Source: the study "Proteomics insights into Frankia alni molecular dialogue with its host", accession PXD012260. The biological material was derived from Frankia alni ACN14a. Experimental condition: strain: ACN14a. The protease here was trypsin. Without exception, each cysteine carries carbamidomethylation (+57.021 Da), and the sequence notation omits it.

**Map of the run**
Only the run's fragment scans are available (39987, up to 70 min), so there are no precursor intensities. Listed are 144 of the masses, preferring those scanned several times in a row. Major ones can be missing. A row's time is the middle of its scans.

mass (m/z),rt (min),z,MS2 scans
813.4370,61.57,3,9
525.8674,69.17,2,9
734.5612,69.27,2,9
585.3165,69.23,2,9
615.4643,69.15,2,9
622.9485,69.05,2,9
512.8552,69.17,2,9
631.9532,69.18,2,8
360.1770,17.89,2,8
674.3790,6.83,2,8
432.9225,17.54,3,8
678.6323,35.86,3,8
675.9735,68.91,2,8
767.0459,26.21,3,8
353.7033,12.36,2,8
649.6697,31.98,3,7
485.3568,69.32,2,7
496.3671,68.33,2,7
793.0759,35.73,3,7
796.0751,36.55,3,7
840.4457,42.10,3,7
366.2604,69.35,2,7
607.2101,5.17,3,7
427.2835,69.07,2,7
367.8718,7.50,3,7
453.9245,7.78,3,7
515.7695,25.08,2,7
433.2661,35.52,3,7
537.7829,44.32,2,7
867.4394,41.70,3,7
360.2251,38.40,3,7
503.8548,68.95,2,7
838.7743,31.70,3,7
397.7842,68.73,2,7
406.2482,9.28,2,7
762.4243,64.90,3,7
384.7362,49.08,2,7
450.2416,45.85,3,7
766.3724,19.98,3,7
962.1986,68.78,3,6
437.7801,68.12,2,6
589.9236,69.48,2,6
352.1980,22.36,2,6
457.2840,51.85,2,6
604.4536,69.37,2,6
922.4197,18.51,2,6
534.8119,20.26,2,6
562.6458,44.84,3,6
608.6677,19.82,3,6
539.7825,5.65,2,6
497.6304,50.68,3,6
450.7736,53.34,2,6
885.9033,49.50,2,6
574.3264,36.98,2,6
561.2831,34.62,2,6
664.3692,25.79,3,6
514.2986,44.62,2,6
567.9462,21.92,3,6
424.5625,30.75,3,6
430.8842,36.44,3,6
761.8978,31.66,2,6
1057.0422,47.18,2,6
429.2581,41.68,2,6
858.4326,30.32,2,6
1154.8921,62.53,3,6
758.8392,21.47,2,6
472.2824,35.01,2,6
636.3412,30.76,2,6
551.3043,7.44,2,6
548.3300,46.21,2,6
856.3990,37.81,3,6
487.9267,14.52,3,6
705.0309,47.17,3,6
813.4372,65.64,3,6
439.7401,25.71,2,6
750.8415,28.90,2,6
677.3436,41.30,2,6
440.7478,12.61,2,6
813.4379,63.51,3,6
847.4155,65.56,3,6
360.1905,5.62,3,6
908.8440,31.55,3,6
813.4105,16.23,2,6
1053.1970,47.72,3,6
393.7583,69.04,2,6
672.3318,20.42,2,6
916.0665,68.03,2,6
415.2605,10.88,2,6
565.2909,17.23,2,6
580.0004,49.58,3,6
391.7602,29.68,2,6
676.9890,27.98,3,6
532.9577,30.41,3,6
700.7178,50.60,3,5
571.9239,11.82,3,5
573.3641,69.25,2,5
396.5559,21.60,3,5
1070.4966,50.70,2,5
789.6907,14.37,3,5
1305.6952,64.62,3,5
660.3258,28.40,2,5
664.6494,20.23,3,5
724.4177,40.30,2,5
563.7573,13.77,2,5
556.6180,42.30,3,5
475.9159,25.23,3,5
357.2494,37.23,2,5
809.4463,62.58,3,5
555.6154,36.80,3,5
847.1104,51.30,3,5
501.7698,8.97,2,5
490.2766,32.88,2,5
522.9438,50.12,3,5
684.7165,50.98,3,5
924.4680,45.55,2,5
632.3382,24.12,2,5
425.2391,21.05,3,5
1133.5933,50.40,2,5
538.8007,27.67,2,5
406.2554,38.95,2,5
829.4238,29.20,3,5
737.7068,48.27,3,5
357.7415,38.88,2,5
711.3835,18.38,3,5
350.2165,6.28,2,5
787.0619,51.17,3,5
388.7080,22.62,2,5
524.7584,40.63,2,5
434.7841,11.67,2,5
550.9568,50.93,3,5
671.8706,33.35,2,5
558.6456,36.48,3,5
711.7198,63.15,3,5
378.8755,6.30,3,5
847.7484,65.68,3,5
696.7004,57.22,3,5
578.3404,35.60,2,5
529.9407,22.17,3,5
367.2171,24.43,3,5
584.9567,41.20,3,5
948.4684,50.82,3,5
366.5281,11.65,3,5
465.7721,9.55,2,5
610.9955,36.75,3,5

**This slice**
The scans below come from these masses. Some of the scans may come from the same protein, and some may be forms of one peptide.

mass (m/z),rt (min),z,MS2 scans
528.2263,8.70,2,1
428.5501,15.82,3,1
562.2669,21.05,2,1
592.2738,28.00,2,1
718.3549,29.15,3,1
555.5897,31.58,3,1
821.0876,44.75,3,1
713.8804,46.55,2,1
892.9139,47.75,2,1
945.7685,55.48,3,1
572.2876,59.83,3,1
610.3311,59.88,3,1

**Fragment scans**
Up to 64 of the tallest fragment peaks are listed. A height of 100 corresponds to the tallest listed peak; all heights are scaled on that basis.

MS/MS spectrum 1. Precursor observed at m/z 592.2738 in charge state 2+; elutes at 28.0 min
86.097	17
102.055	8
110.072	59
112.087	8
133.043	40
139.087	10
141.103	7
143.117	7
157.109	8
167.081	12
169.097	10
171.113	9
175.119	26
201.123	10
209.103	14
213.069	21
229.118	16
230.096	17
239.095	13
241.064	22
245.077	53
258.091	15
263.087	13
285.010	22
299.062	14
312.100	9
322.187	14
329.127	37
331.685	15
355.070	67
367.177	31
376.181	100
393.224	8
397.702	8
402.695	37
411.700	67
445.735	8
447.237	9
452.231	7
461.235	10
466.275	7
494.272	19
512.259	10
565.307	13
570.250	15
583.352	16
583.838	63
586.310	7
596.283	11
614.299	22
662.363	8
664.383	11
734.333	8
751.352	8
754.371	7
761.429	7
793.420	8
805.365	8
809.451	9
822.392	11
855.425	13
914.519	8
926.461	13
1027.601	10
Ion assignments: 376.181 b7 2+, 411.700 b8 2+, 110.072 imm H, 245.077 y2-H2O, 133.043 a1, 329.127 b3, 402.695 b8-H2O 2+, 367.177 b7-H2O 2+, 614.299 b6, 86.097 imm L/I, 230.096 a2, 229.118 internal VE, 570.250 y5, 258.091 b2, 209.103 internal HA, 322.187 internal ALH, 855.425 y8, 263.087 y2, 926.461 y9, 822.392 b8, 596.283 b6-H2O, 169.097 internal PA, 512.259 y10 2+, 201.123 internal VE-CO, 461.235 b9 2+, 171.113 internal AV, 751.352 b7, 393.224 internal ALHA, 102.055 imm E, 452.231 b9-H2O 2+, 141.103 internal PA-CO, 143.117 internal AV-CO, 754.371 y7
Candidate: CPATALHAVED
P(correct): 99%
From: Ferredoxin (FRAAL2996, Q0RLG4)

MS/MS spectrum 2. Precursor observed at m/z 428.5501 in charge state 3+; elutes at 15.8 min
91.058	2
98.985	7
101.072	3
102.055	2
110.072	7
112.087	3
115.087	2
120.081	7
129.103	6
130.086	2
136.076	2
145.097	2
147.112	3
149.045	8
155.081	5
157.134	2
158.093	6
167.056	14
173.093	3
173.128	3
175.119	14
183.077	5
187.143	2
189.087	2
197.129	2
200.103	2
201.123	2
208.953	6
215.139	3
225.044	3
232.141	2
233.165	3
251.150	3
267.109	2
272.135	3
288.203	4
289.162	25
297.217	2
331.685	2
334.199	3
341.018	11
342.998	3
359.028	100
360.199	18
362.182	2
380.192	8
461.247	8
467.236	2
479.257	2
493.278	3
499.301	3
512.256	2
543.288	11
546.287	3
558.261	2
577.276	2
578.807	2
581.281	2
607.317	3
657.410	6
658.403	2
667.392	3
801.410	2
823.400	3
Ion assignments: 289.162 y3, 360.199 y4, 175.119 y1, 380.192 b3, 461.247 y5, 110.072 imm H, 158.093 y1-NH3, 272.135 y3-NH3, 112.087 imm R-NH3, 607.317 b6, 493.278 b4, 215.139 a2, 823.400 b8, 102.055 imm E, 558.261 y6-H2O, 232.141 y2, 512.256 y11-H2O 2+, 362.182 b3-H2O
Candidate: LEHLGGTDTAGGR
P(correct): 99%
From: Uncharacterized protein (FRAAL5545, Q0RED2)

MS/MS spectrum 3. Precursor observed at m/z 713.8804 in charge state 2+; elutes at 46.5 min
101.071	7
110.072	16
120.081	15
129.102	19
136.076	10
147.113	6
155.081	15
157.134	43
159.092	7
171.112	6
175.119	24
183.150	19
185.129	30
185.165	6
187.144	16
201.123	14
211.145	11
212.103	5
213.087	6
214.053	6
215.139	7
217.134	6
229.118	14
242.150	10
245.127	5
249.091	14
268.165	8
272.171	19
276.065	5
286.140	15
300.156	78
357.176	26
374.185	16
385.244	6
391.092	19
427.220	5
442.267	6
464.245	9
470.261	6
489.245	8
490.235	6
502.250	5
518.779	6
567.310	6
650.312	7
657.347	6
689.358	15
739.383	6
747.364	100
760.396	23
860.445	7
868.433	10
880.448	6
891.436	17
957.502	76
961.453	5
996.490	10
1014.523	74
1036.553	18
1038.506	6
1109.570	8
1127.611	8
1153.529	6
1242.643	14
Ion assignments: 747.364 y7, 300.156 b3, 957.502 y9, 1014.523 y10, 157.134 a2, 185.129 b2, 175.119 y1, 183.150 internal PL-CO, 374.185 y7 2+, 286.140 internal DLG, 155.081 internal GP, 1242.643 y12, 229.118 internal ID, 201.123 internal ID-CO, 211.145 internal PL, 464.245 y4, 268.165 internal LGP, 1127.611 y11, 650.312 y6, 860.445 y8, 470.261 b5, 171.112 internal LG, 567.310 b6, 442.267 a5, 245.127 y2-NH3
Candidate: AIDLGPLPGETTSR
P(correct): 99%
From: Uncharacterized protein (FRAAL5545, Q0RED2)

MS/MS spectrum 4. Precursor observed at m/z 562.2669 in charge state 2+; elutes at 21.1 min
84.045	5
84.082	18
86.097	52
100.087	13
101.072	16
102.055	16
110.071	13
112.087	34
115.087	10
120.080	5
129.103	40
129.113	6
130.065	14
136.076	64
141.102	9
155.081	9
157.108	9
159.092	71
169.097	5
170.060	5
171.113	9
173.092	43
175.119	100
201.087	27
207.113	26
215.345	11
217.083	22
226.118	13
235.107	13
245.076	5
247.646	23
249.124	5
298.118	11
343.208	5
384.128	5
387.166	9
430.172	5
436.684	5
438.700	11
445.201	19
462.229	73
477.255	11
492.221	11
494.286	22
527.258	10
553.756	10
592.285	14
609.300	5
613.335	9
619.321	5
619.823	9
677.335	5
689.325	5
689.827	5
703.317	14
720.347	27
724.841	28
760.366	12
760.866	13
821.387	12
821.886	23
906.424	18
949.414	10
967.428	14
Ion assignments: 175.119 y1, 462.229 y6 2+, 159.092 imm W, 136.076 imm Y, 173.092 a2, 112.087 imm R-NH3, 201.087 b2, 720.347 y5-NH3, 494.286 y3, 906.424 y6-NH3, 101.072 imm Q, 102.055 imm E, 592.285 y4-NH3, 477.255 y3-NH3, 553.756 precursor-NH3 2+, 949.414 b7, 157.108 y1-H2O, 387.166 b3, 129.113 imm R, 84.045 imm E-H2O, 430.172 internal WQD
Candidate: AEWQDYRR
P(correct): 99%
From: Glutamine synthetase 2 (Glutamate--ammonia ligase 2) (glnA1, Q0RFE0)

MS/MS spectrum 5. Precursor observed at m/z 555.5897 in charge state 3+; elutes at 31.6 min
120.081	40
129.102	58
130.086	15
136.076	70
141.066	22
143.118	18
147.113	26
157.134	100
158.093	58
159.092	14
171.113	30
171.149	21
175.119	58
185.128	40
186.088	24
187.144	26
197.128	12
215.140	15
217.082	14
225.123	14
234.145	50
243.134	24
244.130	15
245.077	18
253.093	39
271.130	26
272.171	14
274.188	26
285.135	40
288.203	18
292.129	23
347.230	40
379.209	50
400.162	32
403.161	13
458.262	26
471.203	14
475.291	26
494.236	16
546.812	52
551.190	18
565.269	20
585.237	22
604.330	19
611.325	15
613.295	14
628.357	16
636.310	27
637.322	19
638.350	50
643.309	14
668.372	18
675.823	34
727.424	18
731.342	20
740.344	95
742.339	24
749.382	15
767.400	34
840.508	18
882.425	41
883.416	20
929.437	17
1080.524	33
Ion assignments: 740.344 y12 2+, 136.076 imm Y, 158.093 a2, 129.102 y1-H2O, 234.145 y2, 638.350 y5, 882.425 y7, 120.081 imm F, 347.230 y3, 767.400 y6, 1080.524 y9, 400.162 internal FHD, 475.291 y4, 458.262 y4-NH3, 147.113 y1, 186.088 b2, 585.237 b5, 731.342 y12-H2O 2+, 749.382 y6-H2O, 130.086 y1-NH3, 471.203 internal AFHD
Candidate: NAFHDPTDEYQLSK
P(correct): 99%
From: Glutamine synthetase 2 (Glutamate--ammonia ligase 2) (glnA1, Q0RFE0)
Likely co-fragmented peptide: ALESQRDEVAADFGR/3 at m/z 555.27, with 175.119 y1, 185.128 b2, 379.209 y3, 494.236 y4, 636.310 y6, 929.437 b8

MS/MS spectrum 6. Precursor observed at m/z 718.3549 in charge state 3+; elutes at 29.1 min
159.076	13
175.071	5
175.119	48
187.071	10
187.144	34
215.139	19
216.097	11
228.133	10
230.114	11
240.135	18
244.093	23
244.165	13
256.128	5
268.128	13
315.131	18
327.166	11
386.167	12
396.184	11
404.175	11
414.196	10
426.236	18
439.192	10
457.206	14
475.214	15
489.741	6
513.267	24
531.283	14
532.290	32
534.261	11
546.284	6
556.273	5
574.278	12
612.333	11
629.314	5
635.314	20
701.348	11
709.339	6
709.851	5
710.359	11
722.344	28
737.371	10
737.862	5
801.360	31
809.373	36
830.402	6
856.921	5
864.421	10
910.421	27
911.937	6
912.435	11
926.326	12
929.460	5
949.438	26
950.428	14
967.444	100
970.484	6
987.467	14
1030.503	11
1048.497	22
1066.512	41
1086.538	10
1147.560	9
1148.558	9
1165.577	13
Ion assignments: 967.444 y10, 175.119 y1, 1066.512 y11, 809.373 y8, 722.344 y7, 910.421 y9, 949.438 y10-H2O, 244.093 b3-H2O, 1048.497 y11-H2O, 635.314 y6, 426.236 internal PTGAV, 315.131 b4-H2O, 475.214 b6, 457.206 b6-H2O, 987.467 b12, 950.428 y10-NH3, 159.076 internal SA, 1165.577 y12, 574.278 b7, 386.167 b5-H2O, 327.166 internal PTGA, 230.114 internal SAA, 404.175 b5, 534.261 y5, 396.184 y8-H2O 2+, 216.097 internal TN, 1086.538 b13, 737.371 y16-H2O 2+, 228.133 internal GAV, 1148.558 y12-NH3, 1147.560 y12-H2O, 546.284 a7, 556.273 b7-H2O, 175.071 b2, 737.862 y16-NH3 2+, 256.128 internal PTG
Candidate: SSSAAAVSPTGAVVGTSSTNSGTR via the M+1 peak
P(correct): 99%
From: Uncharacterized protein (FRAAL5545, Q0RED2)

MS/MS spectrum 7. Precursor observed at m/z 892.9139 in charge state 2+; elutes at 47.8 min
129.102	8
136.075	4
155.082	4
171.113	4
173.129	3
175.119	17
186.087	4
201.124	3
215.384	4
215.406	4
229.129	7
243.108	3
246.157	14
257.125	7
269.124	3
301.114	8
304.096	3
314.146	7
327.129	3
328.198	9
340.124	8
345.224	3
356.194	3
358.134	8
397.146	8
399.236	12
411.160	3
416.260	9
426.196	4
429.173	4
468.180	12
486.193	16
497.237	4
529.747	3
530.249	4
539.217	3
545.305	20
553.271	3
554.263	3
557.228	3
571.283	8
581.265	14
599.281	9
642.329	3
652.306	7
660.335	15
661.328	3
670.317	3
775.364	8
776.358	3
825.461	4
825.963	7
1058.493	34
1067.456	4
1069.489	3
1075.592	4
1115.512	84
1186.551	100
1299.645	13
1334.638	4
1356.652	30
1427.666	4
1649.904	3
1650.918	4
Ion assignments: 1186.551 y11, 1115.512 y10, 1058.493 y9, 1356.652 y13, 545.305 y5, 175.119 y1, 486.193 b7, 660.335 y6, 246.157 y2, 581.265 b8-H2O, 1299.645 y12, 468.180 b7-H2O, 399.236 y4-NH3, 328.198 y3-NH3, 416.260 y4, 599.281 b8, 340.124 b5-H2O, 571.283 a8, 301.114 b4, 358.134 b5, 775.364 y7, 257.125 internal AGGA, 652.306 b9-H2O, 229.129 y2-NH3, 429.173 b6, 1427.666 y14, 186.087 internal AGG, 155.082 internal GP, 171.113 internal GI, 411.160 b6-H2O, 642.329 y6-H2O, 243.108 internal GGAG, 670.317 b9, 529.747 y9 2+, 345.224 y3
Candidate: GDAGGAGIAGPWDDEAVAR
P(correct): 99%
From: Pyridine nucleotide-disulfide oxidoreductase domain-containing protein 2 (FRAAL3901, Q0RIX1)

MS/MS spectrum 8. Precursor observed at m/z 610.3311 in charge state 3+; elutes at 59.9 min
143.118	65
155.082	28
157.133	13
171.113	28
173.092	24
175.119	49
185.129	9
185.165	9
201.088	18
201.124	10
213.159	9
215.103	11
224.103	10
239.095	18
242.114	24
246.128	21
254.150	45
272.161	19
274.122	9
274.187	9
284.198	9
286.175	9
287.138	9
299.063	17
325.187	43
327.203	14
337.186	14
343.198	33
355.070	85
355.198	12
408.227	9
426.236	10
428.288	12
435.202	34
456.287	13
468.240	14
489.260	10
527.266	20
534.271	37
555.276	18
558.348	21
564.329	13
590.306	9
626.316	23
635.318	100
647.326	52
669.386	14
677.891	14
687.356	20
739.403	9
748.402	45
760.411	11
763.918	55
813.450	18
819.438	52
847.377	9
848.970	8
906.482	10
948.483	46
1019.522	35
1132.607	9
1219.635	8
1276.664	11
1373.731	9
Ion assignments: 635.318 y5, 143.118 a2, 819.438 y7, 175.119 y1, 948.483 y8, 748.402 y6, 254.150 b3-H2O, 325.187 b4-H2O, 534.271 y4, 1019.522 y9, 435.202 y3, 343.198 b4, 171.113 b2, 155.082 internal PG, 173.092 internal TA, 242.114 internal PGS, 687.356 y13 2+, 272.161 b3, 201.088 internal AE, 555.276 internal PGSLAE, 157.133 internal AL-CO, 355.198 internal LPGS, 1276.664 y12, 426.236 internal PGSLA, 201.124 internal SL, 224.103 internal PGS-H2O, 287.138 y2-NH3, 1132.607 y10, 185.129 internal AL, 286.175 internal ITA, 1219.635 y11
Candidate: GITALPGSLAEAITVMER
P(correct): 99%
From: Glutamine synthetase 2 (Glutamate--ammonia ligase 2) (glnA1, Q0RFE0)

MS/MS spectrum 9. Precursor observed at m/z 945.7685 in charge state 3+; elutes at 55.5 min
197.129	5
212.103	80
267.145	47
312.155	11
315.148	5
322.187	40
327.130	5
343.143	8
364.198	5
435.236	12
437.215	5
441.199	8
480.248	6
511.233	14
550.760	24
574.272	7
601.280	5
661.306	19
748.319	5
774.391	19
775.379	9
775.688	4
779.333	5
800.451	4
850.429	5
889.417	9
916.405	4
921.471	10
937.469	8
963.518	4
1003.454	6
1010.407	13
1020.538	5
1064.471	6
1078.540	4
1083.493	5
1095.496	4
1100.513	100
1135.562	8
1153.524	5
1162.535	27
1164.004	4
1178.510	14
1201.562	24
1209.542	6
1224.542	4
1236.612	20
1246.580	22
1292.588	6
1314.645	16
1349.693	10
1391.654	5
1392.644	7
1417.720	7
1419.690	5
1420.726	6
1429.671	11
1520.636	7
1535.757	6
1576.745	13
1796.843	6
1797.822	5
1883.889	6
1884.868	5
Ion assignments: 1100.513 y9, 212.103 b3, 322.187 y2, 1162.535 y20 2+, 550.760 y9 2+, 1201.562 y10, 1246.580 y22 2+, 774.391 y6, 661.306 y5, 1314.645 y11, 511.233 b6, 1576.745 y13, 1429.671 y12, 312.155 internal PVD, 889.417 y7, 441.199 internal PVDE, 343.143 b4, 574.272 y4, 1520.636 b15, 1064.471 y18 2+, 480.248 internal PAPVD, 1796.843 y15, 1003.454 y8, 601.280 y10 2+, 327.130 internal PND, 315.148 a4, 437.215 y3, 1083.493 y9-NH3, 197.129 internal PV, 1153.524 y20-H2O 2+
Candidate: GGPMPAPVDESGYFDLTPNDISHDFR via the M+1 peak
P(correct): 99%
From: Glutamine synthetase 2 (Glutamate--ammonia ligase 2) (glnA1, Q0RFE0)

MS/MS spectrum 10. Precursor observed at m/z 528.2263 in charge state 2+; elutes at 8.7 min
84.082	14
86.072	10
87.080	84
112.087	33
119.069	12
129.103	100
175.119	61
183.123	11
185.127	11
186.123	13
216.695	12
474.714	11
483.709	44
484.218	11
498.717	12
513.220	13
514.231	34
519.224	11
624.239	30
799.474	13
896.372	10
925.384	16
Ion assignments: no ion series assigned
Candidate: no peptide assigned

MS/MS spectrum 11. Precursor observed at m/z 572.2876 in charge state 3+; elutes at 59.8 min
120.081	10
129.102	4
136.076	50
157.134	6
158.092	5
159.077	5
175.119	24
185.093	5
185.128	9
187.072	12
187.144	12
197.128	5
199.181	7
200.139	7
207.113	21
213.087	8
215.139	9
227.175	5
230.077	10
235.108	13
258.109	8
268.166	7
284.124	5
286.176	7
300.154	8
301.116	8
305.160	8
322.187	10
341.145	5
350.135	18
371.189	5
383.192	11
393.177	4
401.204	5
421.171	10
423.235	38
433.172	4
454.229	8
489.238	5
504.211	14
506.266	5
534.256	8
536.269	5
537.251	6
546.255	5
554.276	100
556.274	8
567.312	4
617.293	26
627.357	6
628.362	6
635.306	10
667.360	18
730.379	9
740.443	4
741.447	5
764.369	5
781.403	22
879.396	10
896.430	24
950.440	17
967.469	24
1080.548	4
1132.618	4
Ion assignments: 554.276 y4, 136.076 imm Y, 423.235 y3, 617.293 b6-H2O, 175.119 y1, 896.430 y7, 967.469 y8, 781.403 y6, 207.113 a2, 350.135 b3, 667.360 y5, 950.440 y8-NH3, 235.108 b2, 187.072 internal AD, 187.144 internal LT-CO, 421.171 b4, 120.081 imm F, 230.077 internal DN, 635.306 b6, 879.396 y7-NH3, 322.187 y2, 185.128 internal AL, 730.379 b7-H2O, 215.139 internal LT, 300.154 internal DAL, 305.160 y2-NH3, 258.109 internal ADA, 534.256 b5, 301.116 internal ADN, 268.166 internal ALT-H2O, 286.176 internal ALT, 157.134 internal AL-CO, 537.251 y4-NH3, 764.369 y6-NH3, 159.077 internal AD-CO, 536.269 y4-H2O, 197.128 internal LT-H2O, 158.092 y1-NH3, 401.204 internal DALT, 1080.548 y9, 393.177 a4
Candidate: YADALTIADNIMTFR
P(correct): 99%
From: Glutamine synthetase 2 (Glutamate--ammonia ligase 2) (glnA1, Q0RFE0)

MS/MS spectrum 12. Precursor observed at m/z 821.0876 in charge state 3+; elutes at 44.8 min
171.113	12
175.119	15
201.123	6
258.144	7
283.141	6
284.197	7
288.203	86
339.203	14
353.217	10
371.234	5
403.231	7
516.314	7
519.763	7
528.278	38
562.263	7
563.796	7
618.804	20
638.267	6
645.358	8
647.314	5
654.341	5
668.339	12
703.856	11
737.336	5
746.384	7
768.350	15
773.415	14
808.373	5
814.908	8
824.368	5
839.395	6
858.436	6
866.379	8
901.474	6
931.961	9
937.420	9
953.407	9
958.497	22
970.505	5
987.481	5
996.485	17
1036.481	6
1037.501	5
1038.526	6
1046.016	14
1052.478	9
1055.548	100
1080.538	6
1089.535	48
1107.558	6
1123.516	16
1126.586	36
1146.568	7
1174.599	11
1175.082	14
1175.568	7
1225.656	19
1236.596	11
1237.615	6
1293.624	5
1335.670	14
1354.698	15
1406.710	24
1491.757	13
Ion assignments: 1055.548 y9, 288.203 y2, 1089.535 y19 2+, 528.278 y9 2+, 1126.586 y10, 1406.710 b13, 958.497 y8, 618.804 b11 2+, 1225.656 y11, 996.485 y17 2+, 1354.698 y12, 175.119 y1, 1335.670 b12, 1046.016 y18 2+, 773.415 y6, 1491.757 y13, 668.339 b12 2+, 171.113 b2, 1236.596 b11, 703.856 b13 2+, 353.217 b4-H2O, 931.961 y16 2+, 645.358 y5, 814.908 y14 2+, 746.384 y13 2+, 563.796 y10 2+, 284.197 b3, 258.144 internal GIS, 519.763 y9-NH3 2+, 403.231 y3, 516.314 y4, 283.141 internal PGQ, 1080.538 y19-H2O 2+, 1038.526 y9-NH3, 201.123 internal IS, 901.474 y7, 1107.558 b10, 987.481 y17-H2O 2+, 371.234 b4, 1037.501 y18-NH3 2+, 970.505 b9
Candidate: LGISVEFSHHEVAPGQQEIDLR
P(correct): 99%
From: Glutamine synthetase 2 (Glutamate--ammonia ligase 2) (glnA1, Q0RFE0)

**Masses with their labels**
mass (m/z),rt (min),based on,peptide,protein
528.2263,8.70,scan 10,no label,-
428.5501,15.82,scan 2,LEHLGGTDTAGGR,Uncharacterized protein (Q0RED2)
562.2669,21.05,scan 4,AEWQDYRR,glnA1
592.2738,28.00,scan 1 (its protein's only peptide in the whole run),CPATALHAVED,Ferredoxin (Q0RLG4) (rests on one peptide)
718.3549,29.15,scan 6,SSSAAAVSPTGAVVGTSSTNSGTR via the M+1 peak,Uncharacterized protein (Q0RED2)
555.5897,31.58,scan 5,NAFHDPTDEYQLSK,glnA1
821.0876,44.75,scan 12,LGISVEFSHHEVAPGQQEIDLR,glnA1
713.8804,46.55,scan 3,AIDLGPLPGETTSR,Uncharacterized protein (Q0RED2)
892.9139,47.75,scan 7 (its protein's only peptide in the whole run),GDAGGAGIAGPWDDEAVAR,Pyridine nucleotide-disulfide oxidoreductase domain-containing protein 2 (Q0RIX1) (rests on one peptide)
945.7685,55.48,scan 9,GGPMPAPVDESGYFDLTPNDISHDFR via the M+1 peak,glnA1
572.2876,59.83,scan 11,YADALTIADNIMTFR,glnA1
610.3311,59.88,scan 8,GITALPGSLAEAITVMER,glnA1

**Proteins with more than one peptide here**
- Scans 2, 3 and 6: 3 peptides of Uncharacterized protein (FRAAL5545, Q0RED2). These scans cover residues 157-193 and 289-302 of its 417 residues.
- Scans 4, 5, 8, 9, 11 and 12: 6 peptides of Glutamine synthetase 2 (Glutamate--ammonia ligase 2) (glnA1, Q0RFE0). These scans cover residues 168-193, 203-239, 280-293, 417-434 and 456-463 of its 477 residues.